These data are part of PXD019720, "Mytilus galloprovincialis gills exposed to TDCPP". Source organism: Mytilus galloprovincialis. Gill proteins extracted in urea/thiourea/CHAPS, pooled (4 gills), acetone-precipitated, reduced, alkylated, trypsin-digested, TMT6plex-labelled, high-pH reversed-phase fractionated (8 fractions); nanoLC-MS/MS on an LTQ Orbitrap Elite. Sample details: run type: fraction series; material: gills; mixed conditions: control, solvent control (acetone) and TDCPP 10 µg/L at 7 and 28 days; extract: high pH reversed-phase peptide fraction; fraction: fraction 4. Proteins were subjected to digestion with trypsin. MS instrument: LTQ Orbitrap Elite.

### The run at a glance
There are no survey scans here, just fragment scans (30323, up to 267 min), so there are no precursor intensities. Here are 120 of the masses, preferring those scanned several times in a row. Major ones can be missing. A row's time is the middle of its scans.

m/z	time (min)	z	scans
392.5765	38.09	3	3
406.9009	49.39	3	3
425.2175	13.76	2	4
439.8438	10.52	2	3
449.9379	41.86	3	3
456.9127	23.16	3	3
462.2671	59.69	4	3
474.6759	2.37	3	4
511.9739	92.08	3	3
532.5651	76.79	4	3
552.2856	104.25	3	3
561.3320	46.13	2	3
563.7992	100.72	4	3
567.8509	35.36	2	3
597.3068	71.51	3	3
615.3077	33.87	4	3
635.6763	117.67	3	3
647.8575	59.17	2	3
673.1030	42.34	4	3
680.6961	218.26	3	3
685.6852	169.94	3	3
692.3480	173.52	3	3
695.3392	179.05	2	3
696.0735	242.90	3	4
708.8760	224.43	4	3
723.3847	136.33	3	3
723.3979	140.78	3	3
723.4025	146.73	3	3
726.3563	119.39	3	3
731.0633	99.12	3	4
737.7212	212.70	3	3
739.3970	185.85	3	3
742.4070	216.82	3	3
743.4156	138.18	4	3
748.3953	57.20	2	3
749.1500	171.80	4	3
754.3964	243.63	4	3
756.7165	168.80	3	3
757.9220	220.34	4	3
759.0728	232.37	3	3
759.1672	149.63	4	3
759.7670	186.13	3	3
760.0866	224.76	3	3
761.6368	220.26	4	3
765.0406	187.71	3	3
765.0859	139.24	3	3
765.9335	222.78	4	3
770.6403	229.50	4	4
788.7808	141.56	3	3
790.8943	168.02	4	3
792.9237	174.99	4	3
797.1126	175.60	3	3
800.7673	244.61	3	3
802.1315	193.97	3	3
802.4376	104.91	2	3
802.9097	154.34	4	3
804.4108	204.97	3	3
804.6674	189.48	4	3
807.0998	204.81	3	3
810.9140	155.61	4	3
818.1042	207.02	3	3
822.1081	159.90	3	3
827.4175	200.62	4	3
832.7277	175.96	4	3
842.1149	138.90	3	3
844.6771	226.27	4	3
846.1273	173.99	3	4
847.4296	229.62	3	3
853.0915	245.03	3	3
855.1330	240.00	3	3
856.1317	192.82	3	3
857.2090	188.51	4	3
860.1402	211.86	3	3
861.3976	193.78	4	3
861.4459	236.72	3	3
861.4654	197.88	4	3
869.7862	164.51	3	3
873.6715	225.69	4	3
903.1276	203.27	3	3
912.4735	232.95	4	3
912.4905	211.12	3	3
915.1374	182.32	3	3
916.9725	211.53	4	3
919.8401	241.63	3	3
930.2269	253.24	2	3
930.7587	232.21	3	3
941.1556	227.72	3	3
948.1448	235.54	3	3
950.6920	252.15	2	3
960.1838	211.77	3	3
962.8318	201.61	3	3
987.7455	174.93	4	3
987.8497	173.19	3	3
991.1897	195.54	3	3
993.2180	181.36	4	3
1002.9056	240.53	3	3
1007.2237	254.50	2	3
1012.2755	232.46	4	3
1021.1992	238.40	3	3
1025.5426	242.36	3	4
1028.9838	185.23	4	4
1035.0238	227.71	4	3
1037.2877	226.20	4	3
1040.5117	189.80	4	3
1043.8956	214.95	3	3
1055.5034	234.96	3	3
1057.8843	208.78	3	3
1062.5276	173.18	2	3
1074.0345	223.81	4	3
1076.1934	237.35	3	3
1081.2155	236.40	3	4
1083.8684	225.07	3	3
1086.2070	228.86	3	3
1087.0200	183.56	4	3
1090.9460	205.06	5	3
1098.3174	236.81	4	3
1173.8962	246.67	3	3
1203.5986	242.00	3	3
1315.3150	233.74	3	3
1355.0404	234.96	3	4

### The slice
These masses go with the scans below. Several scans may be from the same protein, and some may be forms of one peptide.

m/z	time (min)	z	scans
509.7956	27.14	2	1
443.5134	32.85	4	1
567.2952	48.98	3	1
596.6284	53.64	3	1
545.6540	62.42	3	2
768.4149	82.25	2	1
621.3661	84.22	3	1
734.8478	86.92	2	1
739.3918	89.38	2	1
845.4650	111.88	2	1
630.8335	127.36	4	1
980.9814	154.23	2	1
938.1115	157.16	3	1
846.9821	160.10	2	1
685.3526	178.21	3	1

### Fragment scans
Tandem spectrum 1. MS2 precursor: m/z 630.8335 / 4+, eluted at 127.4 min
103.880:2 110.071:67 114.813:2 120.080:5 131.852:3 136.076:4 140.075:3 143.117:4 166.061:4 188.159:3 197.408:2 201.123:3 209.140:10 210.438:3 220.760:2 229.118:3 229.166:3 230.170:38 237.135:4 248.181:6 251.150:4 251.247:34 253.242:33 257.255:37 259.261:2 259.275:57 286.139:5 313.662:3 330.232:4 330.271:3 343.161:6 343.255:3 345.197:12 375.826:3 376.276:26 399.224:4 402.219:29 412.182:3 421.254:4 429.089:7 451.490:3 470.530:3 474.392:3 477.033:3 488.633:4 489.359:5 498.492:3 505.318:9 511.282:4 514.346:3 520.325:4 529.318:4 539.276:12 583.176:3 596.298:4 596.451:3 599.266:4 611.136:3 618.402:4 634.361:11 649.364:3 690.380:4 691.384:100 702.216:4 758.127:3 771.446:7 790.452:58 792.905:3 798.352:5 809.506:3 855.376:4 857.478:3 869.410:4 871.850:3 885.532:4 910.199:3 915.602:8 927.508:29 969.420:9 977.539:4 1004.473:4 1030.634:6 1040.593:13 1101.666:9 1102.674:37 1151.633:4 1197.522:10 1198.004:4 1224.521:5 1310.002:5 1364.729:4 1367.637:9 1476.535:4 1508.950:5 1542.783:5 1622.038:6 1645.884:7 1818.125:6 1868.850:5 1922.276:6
Peak identities:
y1 +K[TMT6plex]: 376.28
y2 +E: 505.32
y3 +E: 634.36
y4 +G: 691.38
y5 +V: 790.45
y6 +H: 927.51
y7 +I: 1040.59
b2 +[TMT6plex]-GD: 402.22
b3 +H: 539.28
b4 +G: 596.30
b6 +SD: 798.35
b7 +G: 855.38
b9 +GG: 969.42
b11 +LD: 1197.52
b11^2+: 599.27
b13 +LG: 1367.64
a3: 511.28
LD-CO internal: 201.12
HV-CO internal: 209.14
LD internal: 229.12
HV internal: 237.14
IH internal: 251.15
GLD internal: 286.14
GGLD internal: 343.16
GLDL internal: 399.22
GIIH internal: 421.25
imm(H): 110.07
tag ion: 230.17
First choice: [TMT6plex]-GDHGSDGGGLDLGIIHVGEEK[TMT6plex] (confidence 0.98)

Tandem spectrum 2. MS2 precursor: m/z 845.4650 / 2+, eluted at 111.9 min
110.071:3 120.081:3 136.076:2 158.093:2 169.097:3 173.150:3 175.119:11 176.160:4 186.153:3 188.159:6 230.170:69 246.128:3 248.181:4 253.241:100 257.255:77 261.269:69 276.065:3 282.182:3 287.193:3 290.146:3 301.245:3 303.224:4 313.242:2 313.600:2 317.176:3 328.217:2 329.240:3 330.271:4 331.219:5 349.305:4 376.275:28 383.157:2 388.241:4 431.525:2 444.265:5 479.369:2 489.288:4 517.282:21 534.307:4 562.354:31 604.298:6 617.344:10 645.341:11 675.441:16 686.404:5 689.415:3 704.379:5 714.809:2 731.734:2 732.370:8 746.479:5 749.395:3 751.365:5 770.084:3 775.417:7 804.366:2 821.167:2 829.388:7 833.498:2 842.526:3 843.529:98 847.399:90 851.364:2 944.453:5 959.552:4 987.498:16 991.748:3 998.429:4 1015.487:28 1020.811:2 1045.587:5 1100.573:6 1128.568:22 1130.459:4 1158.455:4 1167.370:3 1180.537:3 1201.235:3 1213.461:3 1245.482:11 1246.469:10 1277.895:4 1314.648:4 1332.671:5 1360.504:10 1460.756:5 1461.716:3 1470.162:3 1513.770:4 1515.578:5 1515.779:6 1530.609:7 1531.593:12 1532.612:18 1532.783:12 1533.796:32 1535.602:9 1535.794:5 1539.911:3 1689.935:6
Peak identities:
y1 +K[TMT6plex]: 376.28
y2 +W: 562.35
y3 +L: 675.44
y4 +A: 746.48
y5 +P: 843.53
y7 +SD: 1045.59
b1 +[TMT6plex]-T: 331.22
b2 +G: 388.24
b3 +E: 517.28
b4 +Q: 645.34
b5 +S: 732.37
b6 +D: 847.40
b7 +P: 944.45
b8 +A: 1015.49
b9 +L: 1128.57
b10 +W: 1314.65
b6-H2O: 829.39
a1: 303.22
a3: 489.29
a4: 617.34
a5: 704.38
a8: 987.50
a9: 1100.57
PAL internal: 282.18
tag ion: 230.17
First choice: [TMT6plex]-TGEQSDPALWK[TMT6plex] (confidence 0.99)

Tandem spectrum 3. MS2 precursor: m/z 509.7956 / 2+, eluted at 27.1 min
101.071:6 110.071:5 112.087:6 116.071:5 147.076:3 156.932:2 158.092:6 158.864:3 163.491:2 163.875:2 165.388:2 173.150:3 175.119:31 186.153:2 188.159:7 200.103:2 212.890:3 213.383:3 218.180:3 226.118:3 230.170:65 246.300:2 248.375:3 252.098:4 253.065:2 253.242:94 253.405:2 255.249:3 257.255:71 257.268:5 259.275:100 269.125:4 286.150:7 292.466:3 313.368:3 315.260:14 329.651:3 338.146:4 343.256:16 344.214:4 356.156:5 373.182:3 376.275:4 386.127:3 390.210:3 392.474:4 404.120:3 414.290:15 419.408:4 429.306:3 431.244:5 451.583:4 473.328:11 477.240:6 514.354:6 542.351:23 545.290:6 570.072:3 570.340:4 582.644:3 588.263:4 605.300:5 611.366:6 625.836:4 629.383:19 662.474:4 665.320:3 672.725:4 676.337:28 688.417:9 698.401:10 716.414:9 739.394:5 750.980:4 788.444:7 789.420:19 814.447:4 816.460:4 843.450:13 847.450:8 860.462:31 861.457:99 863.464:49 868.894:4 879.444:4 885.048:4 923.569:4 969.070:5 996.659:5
Peak identities:
y1 +R: 175.12
y3 +SQ: 390.21
y4 +S: 477.24
y5 +Q: 605.30
y6 +A: 676.34
b1 +[TMT6plex]-I: 343.26
b2 +A: 414.29
b3 +Q: 542.35
b4 +S: 629.38
b5 +S: 716.41
y1-NH3: 158.09
y2-NH3: 286.15
y3-NH3: 373.18
b4-H2O: 611.37
b5-H2O: 698.40
a1: 315.26
a3: 514.35
a5: 688.42
imm(Q): 101.07
imm(R-NH3): 112.09
tag ion: 230.17
First choice: [TMT6plex]-IAQSSQR (confidence 0.99)

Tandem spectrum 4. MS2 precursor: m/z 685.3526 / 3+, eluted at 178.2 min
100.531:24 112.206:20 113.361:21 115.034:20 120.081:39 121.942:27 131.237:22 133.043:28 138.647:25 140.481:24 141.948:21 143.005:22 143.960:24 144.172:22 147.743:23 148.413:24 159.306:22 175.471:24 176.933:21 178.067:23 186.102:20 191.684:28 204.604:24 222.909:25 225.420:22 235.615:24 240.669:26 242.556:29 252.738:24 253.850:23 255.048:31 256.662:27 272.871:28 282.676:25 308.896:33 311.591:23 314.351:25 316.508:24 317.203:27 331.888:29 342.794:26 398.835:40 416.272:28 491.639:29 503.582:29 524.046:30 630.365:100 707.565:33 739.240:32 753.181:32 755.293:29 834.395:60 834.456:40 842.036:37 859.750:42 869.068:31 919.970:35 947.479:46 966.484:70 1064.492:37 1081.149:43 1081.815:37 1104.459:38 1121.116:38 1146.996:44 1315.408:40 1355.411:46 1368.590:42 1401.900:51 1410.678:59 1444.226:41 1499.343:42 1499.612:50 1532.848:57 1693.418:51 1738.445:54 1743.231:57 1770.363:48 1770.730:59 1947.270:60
Peak identities:
y7: 834.40
y8 +L: 947.48
b1 +[TMT6plex]-S: 317.20
b2 +V: 416.27
b4 +VD: 630.37
b6 +FG: 834.46
imm(F): 120.08
imm(C(cam)): 133.04
First choice: [TMT6plex]-SVVDFGC[Carbamidomethyl]ILNDTEVTR (confidence 0.90)

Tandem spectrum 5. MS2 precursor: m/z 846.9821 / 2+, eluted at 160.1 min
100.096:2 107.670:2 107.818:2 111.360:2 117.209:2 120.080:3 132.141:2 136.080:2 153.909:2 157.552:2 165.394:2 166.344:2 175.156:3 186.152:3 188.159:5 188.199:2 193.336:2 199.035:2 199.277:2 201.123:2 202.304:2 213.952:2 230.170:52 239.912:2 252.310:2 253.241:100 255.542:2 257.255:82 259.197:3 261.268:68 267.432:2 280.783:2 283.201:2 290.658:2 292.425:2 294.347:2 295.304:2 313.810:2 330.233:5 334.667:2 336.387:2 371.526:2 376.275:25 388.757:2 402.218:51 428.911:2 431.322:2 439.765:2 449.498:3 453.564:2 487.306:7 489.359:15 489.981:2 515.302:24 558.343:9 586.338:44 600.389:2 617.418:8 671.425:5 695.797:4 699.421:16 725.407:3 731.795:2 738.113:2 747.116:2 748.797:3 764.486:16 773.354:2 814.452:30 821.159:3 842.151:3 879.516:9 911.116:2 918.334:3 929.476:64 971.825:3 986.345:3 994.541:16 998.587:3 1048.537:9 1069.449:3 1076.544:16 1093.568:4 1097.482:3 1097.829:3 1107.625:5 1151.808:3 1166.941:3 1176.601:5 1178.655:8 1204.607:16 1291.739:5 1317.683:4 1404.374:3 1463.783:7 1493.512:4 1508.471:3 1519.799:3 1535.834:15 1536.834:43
Peak identities:
y1 +K[TMT6plex]: 376.28
y2 +L: 489.36
y3 +Q: 617.42
y4 +F: 764.49
y5 +D: 879.52
y6 +D: 994.54
y7 +I: 1107.63
y8 +A: 1178.66
y9 +I: 1291.74
b2 +[TMT6plex]-GD: 402.22
b3 +I: 515.30
b4 +A: 586.34
b5 +I: 699.42
b6 +D: 814.45
b7 +D: 929.48
b8 +F: 1076.54
b9 +Q: 1204.61
b10 +L: 1317.68
y3-NH3: 600.39
a1: 259.20
a3: 487.31
a4: 558.34
a5: 671.43
a9: 1176.60
imm(F): 120.08
tag ion: 230.17
First choice: [TMT6plex]-GDIAIDDFQLK[TMT6plex] (confidence 0.99)

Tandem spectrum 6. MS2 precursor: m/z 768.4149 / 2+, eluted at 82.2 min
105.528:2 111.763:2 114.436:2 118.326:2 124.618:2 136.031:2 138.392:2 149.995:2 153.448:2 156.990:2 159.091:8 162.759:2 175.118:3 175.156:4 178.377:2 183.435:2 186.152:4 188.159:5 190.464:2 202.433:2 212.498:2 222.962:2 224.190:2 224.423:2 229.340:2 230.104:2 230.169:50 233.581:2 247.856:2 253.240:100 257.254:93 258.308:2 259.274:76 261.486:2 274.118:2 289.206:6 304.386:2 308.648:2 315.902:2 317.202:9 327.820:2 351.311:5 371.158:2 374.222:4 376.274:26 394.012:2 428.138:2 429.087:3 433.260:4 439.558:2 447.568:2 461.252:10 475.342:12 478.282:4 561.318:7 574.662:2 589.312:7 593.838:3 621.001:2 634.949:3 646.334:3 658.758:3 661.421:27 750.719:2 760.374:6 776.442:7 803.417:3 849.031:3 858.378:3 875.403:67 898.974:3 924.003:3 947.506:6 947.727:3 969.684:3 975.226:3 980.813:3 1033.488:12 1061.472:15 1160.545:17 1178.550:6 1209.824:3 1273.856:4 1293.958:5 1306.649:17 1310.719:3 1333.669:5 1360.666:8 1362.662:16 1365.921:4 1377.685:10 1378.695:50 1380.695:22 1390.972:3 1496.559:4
Peak identities:
y1 +K[TMT6plex]: 376.27
y2 +V: 475.34
y3 +W: 661.42
y4 +D: 776.44
y6 +GN: 947.51
b1 +[TMT6plex]-S: 317.20
b2 +G: 374.22
b3 +S: 461.25
b4 +Q: 589.31
b5 +G: 646.33
b6 +N: 760.37
b7 +D: 875.40
b8 +W: 1061.47
b9 +V: 1160.55
b7-NH3: 858.38
a1: 289.21
a3: 433.26
a4: 561.32
a8: 1033.49
imm(W): 159.09
tag ion: 230.17
First choice: [TMT6plex]-SGSQGNDWVK[TMT6plex] (confidence 0.99)

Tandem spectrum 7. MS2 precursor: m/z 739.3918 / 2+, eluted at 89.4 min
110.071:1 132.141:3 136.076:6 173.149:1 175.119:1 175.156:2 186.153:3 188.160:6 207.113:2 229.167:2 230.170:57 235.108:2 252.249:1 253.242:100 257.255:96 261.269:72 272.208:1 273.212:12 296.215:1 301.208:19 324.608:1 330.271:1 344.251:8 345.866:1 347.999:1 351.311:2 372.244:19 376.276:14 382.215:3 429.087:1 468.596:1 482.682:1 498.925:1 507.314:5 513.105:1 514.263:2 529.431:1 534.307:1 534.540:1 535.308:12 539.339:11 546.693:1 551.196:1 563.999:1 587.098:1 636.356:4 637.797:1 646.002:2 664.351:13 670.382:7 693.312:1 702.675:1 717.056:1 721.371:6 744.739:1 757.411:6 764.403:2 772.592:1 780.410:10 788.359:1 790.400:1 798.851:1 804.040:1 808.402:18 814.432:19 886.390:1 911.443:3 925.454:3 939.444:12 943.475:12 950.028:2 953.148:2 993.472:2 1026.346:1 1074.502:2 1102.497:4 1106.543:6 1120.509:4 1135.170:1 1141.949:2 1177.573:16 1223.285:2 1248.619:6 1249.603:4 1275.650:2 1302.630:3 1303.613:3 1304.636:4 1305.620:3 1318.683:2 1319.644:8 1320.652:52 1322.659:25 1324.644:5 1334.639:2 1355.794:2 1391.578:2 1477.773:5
Peak identities:
y1 +K[TMT6plex]: 376.28
y2 +Y: 539.34
y3 +M: 670.38
y4 +S: 757.41
y5 +G: 814.43
y6 +E: 943.48
y7 +Y: 1106.54
y8 +A: 1177.57
b1 +[TMT6plex]-A: 301.21
b2 +A: 372.24
b3 +Y: 535.31
b4 +E: 664.35
b5 +G: 721.37
b6 +S: 808.40
b7 +M: 939.44
b8 +Y: 1102.50
b6-H2O: 790.40
a1: 273.21
a2: 344.25
a3: 507.31
a4: 636.36
a6: 780.41
a7: 911.44
p: 1477.77
imm(Y): 136.08
tag ion: 230.17
First choice: [TMT6plex]-AAYEGSMYK[TMT6plex] (confidence 0.99)

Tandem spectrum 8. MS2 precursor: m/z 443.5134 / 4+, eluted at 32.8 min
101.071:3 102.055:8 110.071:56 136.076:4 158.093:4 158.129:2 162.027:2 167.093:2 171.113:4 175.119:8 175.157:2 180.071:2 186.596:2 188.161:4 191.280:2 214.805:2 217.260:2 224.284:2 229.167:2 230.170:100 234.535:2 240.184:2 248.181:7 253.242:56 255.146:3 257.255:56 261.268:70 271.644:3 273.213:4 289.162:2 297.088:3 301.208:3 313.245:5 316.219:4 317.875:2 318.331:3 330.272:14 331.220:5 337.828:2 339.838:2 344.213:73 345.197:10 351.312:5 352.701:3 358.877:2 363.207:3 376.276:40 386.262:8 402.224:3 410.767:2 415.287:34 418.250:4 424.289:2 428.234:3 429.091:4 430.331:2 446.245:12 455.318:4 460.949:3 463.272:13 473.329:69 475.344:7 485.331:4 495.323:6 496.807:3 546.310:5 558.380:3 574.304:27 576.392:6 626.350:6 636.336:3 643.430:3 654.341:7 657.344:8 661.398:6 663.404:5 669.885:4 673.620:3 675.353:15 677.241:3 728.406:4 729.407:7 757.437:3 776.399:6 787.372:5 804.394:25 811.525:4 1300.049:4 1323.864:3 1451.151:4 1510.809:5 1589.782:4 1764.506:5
Peak identities:
y1 +K[TMT6plex]: 376.28
y2 +P: 473.33
y7^2+: 663.40
b1 +[TMT6plex]-D: 345.20
b2 +T: 446.25
b3 +Q: 574.30
b4 +T: 675.35
b5 +E: 804.39
y2-H2O: 455.32
b2-H2O: 428.23
b4-H2O: 657.34
b5-NH3: 787.37
a2: 418.25
a3: 546.31
a5: 776.40
imm(Q): 101.07
imm(E): 102.06
imm(H): 110.07
tag ion: 230.17
First choice: [TMT6plex]-DTQTEHK[TMT6plex]PK[TMT6plex] (confidence 0.99)

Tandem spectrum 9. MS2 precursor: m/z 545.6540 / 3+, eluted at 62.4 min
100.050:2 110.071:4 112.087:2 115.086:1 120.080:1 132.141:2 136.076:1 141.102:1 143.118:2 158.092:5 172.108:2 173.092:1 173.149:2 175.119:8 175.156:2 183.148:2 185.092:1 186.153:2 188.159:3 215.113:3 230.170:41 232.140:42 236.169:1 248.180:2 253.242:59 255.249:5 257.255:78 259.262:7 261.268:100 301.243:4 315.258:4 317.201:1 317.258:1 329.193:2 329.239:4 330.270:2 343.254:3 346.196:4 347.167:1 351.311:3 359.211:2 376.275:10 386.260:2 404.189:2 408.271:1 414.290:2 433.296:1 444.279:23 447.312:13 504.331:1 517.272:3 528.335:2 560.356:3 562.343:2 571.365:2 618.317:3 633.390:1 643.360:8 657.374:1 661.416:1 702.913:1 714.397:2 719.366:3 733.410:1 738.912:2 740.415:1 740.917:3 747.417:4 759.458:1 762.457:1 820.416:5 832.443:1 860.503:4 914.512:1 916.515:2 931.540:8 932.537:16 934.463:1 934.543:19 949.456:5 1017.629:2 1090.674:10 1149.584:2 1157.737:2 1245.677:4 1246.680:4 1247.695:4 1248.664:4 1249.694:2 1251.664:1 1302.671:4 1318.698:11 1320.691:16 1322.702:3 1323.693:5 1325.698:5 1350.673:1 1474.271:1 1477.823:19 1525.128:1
Peak identities:
y1 +R: 175.12
y2 +G: 232.14
y3 +D: 347.17
y4 +G: 404.19
y5 +L: 517.27
y6 +T: 618.32
y7 +T: 719.37
y8 +T: 820.42
y9 +E: 949.46
b1 +[TMT6plex]-V: 329.24
b3^2+ +K[TMT6plex]E: 408.27
b5 +TT: 1017.63
y1-NH3: 158.09
y2-NH3: 215.11
a1: 301.24
imm(R-NH3): 112.09
tag ion: 230.17
First choice: [TMT6plex]-VK[TMT6plex]ETTTLGDGR (confidence 0.90)

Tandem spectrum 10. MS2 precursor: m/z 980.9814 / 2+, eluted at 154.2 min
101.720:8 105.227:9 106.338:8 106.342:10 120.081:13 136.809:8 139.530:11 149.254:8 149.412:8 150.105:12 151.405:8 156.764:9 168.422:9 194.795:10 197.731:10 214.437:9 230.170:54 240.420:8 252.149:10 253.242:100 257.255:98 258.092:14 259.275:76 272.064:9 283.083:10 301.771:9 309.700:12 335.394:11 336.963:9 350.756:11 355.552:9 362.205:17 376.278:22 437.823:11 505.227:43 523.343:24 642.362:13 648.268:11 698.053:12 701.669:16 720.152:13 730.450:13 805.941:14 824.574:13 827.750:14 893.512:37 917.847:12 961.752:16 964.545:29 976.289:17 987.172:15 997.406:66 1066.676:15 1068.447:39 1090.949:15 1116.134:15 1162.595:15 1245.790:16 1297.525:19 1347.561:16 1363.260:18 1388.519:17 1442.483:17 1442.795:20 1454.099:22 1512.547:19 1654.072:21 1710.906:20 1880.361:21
Peak identities:
y1 +K[TMT6plex]: 376.28
y2 +F: 523.34
y5 +PC[Carbamidomethyl]I: 893.51
y6 +A: 964.55
b2 +[TMT6plex]-C[Carbamidomethyl]D: 505.23
b6: 997.41
b7 +A: 1068.45
y8-H2O: 1162.60
a1: 362.21
imm(F): 120.08
tag ion: 230.17
First choice: [TMT6plex]-C[Carbamidomethyl]DFETDAPC[Carbamidomethyl]IFK[TMT6plex] (confidence 0.90)

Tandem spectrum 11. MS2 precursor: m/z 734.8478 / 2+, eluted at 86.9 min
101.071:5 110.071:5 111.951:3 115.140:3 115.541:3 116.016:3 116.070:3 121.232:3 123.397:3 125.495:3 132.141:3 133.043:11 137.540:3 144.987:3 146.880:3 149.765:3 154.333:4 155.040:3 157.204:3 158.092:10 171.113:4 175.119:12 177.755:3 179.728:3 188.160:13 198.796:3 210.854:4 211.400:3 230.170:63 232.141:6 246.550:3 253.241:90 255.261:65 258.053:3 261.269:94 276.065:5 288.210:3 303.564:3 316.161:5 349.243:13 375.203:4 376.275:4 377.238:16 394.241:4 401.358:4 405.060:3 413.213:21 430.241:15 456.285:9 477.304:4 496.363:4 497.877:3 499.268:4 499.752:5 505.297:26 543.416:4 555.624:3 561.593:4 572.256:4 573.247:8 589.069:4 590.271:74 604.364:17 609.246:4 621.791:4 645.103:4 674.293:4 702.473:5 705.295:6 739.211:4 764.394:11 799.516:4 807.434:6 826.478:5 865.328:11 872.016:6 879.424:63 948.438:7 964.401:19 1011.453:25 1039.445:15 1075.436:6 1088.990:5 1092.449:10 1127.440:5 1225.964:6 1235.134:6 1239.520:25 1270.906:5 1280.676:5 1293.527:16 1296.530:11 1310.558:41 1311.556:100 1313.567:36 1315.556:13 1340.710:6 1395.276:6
Peak identities:
y1 +R: 175.12
y2 +G: 232.14
y4 +PT: 430.24
y5 +C[Carbamidomethyl]: 590.27
y6 +D: 705.30
y7 +C[Carbamidomethyl]: 865.33
y8 +V: 964.40
y9 +Q: 1092.45
b1 +[TMT6plex]-F: 377.24
b2 +Q: 505.30
b3 +V: 604.36
b4 +C[Carbamidomethyl]: 764.39
b5 +D: 879.42
b6 +C[Carbamidomethyl]: 1039.45
y1-NH3: 158.09
y3-NH3: 316.16
y4-NH3: 413.21
y5-H2O: 572.26
y5-NH3: 573.25
y9-NH3: 1075.44
a1: 349.24
a2: 477.30
a6: 1011.45
imm(Q): 101.07
imm(C(cam)): 133.04
tag ion: 230.17
First choice: [TMT6plex]-FQVC[Carbamidomethyl]DC[Carbamidomethyl]PTGR (confidence 0.99)

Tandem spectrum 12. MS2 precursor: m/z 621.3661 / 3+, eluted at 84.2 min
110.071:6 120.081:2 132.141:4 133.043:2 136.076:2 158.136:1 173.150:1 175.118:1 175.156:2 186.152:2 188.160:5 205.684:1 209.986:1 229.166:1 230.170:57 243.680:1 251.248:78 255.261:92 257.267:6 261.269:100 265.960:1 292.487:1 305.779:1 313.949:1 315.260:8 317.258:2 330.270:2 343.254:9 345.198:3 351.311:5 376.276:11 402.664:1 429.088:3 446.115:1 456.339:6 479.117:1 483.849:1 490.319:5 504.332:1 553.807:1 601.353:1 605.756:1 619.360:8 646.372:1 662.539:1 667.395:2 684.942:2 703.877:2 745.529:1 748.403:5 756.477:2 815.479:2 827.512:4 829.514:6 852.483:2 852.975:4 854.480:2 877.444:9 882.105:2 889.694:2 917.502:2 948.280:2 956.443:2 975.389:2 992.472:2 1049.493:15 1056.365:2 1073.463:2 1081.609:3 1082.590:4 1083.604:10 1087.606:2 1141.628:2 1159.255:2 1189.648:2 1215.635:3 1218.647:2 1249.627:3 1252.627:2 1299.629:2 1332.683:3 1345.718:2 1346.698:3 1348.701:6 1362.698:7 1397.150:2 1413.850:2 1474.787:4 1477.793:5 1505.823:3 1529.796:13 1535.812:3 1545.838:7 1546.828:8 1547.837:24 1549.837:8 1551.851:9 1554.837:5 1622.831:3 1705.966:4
Peak identities:
y1 +K[TMT6plex]: 376.28
y2 +N: 490.32
y3 +E: 619.36
y4 +E: 748.40
y5 +E: 877.44
y6 +D: 992.47
y7 +G: 1049.49
y8^2+ +K[TMT6plex]: 703.88
b1 +[TMT6plex]-L: 343.25
b2 +L: 456.34
y3-H2O: 601.35
a1: 315.26
tag ion: 230.17
First choice: [TMT6plex]-LLK[TMT6plex]GDEEENK[TMT6plex] (confidence 0.90)

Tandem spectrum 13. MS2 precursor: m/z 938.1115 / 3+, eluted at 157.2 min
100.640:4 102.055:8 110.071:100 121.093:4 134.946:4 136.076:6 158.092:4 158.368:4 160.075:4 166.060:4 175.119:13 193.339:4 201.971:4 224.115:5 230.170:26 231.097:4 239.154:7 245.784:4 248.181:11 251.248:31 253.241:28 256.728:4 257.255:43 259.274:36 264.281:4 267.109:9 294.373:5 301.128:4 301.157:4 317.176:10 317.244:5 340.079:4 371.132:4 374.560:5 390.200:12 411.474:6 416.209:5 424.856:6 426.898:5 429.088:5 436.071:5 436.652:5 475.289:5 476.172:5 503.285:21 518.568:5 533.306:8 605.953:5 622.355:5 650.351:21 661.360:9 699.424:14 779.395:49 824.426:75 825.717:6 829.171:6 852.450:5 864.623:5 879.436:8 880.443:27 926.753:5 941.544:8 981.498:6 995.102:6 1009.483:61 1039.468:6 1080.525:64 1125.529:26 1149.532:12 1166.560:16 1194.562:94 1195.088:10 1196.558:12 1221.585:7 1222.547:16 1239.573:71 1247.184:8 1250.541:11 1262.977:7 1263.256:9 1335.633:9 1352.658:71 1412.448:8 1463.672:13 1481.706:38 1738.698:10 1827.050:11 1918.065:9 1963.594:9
Peak identities:
y1 +R: 175.12
y5: 533.31
y6 +Q: 661.36
y7 +Y: 824.43
y9 +WD: 1125.53
y10 +N: 1239.57
y11 +L: 1352.66
y12 +E: 1481.71
b1 +[TMT6plex]-C[Carbamidomethyl]: 390.20
b2 +I: 503.29
b3 +F: 650.35
b4 +E: 779.40
b5 +T: 880.44
b6 +E: 1009.48
b7 +A: 1080.53
b8 +N: 1194.56
y1-NH3: 158.09
y10-NH3: 1222.55
y11-NH3: 1335.63
a2: 475.29
a3: 622.36
a5: 852.45
ET internal: 231.10
HE internal: 267.11
NW internal: 301.13
imm(E): 102.06
imm(H): 110.07
imm(Y): 136.08
tag ion: 230.17
First choice: [TMT6plex]-C[Carbamidomethyl]IFETEANHELNWDYQSLGTR (confidence 0.99)

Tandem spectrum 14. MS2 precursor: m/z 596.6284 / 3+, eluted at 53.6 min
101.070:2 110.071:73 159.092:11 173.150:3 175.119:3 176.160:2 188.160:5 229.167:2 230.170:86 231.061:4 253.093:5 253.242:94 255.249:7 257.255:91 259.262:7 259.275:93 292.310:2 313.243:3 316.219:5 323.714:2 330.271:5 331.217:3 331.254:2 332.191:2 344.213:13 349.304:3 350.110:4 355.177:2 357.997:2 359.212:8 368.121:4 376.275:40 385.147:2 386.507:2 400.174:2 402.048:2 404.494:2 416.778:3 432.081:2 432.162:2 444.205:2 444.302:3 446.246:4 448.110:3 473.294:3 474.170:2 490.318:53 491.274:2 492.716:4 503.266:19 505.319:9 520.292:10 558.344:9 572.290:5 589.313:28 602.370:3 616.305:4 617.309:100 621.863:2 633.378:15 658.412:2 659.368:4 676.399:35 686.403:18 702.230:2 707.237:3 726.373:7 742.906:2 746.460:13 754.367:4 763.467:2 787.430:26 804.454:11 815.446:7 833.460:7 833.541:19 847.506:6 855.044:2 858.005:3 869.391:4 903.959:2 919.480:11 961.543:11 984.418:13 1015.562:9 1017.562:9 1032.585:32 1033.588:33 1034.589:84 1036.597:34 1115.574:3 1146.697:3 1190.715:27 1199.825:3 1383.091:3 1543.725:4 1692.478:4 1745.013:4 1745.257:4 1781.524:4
Peak identities:
y1 +K[TMT6plex]: 376.28
y2 +N: 490.32
y3 +W: 676.40
y4 +Q: 804.45
y5 +D: 919.48
b1 +[TMT6plex]-E: 359.21
b2 +S: 446.25
b3 +G: 503.27
b4 +N: 617.31
b5 +H: 754.37
b6 +D: 869.39
b7 +D: 984.42
b7^2+: 492.72
y2-NH3: 473.29
y3-NH3: 659.37
y4-NH3: 787.43
a1: 331.22
a4: 589.31
a5: 726.37
HDD internal: 368.12
imm(Q): 101.07
imm(H): 110.07
imm(W): 159.09
tag ion: 230.17
First choice: [TMT6plex]-ESGNHDDQWNK[TMT6plex] (confidence 0.99)

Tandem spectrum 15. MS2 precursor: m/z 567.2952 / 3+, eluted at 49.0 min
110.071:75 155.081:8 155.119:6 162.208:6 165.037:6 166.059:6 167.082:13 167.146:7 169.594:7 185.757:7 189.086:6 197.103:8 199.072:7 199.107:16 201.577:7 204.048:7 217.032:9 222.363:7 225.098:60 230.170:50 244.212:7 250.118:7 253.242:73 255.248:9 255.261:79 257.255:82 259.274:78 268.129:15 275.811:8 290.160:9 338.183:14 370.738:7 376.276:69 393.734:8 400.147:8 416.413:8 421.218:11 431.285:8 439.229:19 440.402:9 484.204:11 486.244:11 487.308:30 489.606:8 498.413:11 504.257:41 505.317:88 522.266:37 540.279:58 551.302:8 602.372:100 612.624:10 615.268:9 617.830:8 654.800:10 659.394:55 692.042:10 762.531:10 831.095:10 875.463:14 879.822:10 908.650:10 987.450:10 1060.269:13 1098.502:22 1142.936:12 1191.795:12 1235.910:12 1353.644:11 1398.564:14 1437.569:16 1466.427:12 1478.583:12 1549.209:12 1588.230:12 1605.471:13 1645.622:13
Peak identities:
y1 +K[TMT6plex]: 376.28
y2 +E: 505.32
y3 +P: 602.37
y4 +G: 659.39
y6 +DT: 875.46
b2 +HS: 225.10
b3 +L: 338.18
b3^2+: 169.59
b4 +T: 439.23
b5 +T: 540.28
b11: 1098.50
y2-H2O: 487.31
b4-H2O: 421.22
b5-H2O: 522.27
a2: 197.10
GP internal: 155.08
ST internal: 189.09
TP internal: 199.11
imm(H): 110.07
tag ion: 230.17
First choice: HSLTTPSTDTGPEK[TMT6plex] (confidence 0.99)

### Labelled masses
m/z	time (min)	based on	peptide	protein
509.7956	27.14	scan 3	[TMT6plex]-IAQSSQR	Hydrocephalus-inducing protein (A0A8B6ER63)
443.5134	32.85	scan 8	[TMT6plex]-DTQTEHK[TMT6plex]PK[TMT6plex]	Hydrocephalus-inducing protein (A0A8B6ER63)
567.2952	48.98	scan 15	HSLTTPSTDTGPEK[TMT6plex]	Uncharacterized protein (A0A8B6CYA5)
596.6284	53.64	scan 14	[TMT6plex]-ESGNHDDQWNK[TMT6plex]	Uncharacterized protein (A0A8B6CYA5)
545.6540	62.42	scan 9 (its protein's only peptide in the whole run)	[TMT6plex]-VK[TMT6plex]ETTTLGDGR	Death domain-containing protein (A0A8B6G482) (rests on one peptide)
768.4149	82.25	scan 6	[TMT6plex]-SGSQGNDWVK[TMT6plex]	Uncharacterized protein (A0A8B6CYA5)
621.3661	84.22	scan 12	[TMT6plex]-LLK[TMT6plex]GDEEENK[TMT6plex]	Hydrocephalus-inducing protein (A0A8B6ER63)
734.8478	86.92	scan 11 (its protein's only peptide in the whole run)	[TMT6plex]-FQVC[Carbamidomethyl]DC[Carbamidomethyl]PTGR	Uncharacterized protein (A0A8B6CNI5) (rests on one peptide)
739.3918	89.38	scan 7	[TMT6plex]-AAYEGSMYK[TMT6plex]	Uncharacterized protein (A0A8B6CYA5)
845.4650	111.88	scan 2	[TMT6plex]-TGEQSDPALWK[TMT6plex]	Uncharacterized protein (A0A8B6CYA5)
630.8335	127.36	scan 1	[TMT6plex]-GDHGSDGGGLDLGIIHVGEEK[TMT6plex]	Hydrocephalus-inducing protein (A0A8B6ER63)
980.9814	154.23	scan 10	[TMT6plex]-C[Carbamidomethyl]DFETDAPC[Carbamidomethyl]IFK[TMT6plex]	Uncharacterized protein (A0A8B6CYA5)
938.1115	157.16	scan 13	[TMT6plex]-C[Carbamidomethyl]IFETEANHELNWDYQSLGTR	Uncharacterized protein (A0A8B6CYA5)
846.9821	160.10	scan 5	[TMT6plex]-GDIAIDDFQLK[TMT6plex]	Uncharacterized protein (A0A8B6CYA5)
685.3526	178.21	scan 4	[TMT6plex]-SVVDFGC[Carbamidomethyl]ILNDTEVTR	Hydrocephalus-inducing protein (A0A8B6ER63)

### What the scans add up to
- Scans 1, 3, 4, 8 and 12: 5 peptides of Hydrocephalus-inducing protein (MGAL_10B001985, A0A8B6ER63). These scans cover residues 38-47, 1170-1185, 1641-1649, 1869-1875 and 3115-3135 of its 3293 residues.
- Scans 2, 5, 6, 7, 10, 13, 14 and 15: 8 peptides of Uncharacterized protein (MGAL_10B032120, A0A8B6CYA5). These scans cover residues 218-238, 316-325, 476-486, 511-521, 570-578, 696-707, 719-732 and 802-812 of its 856 residues.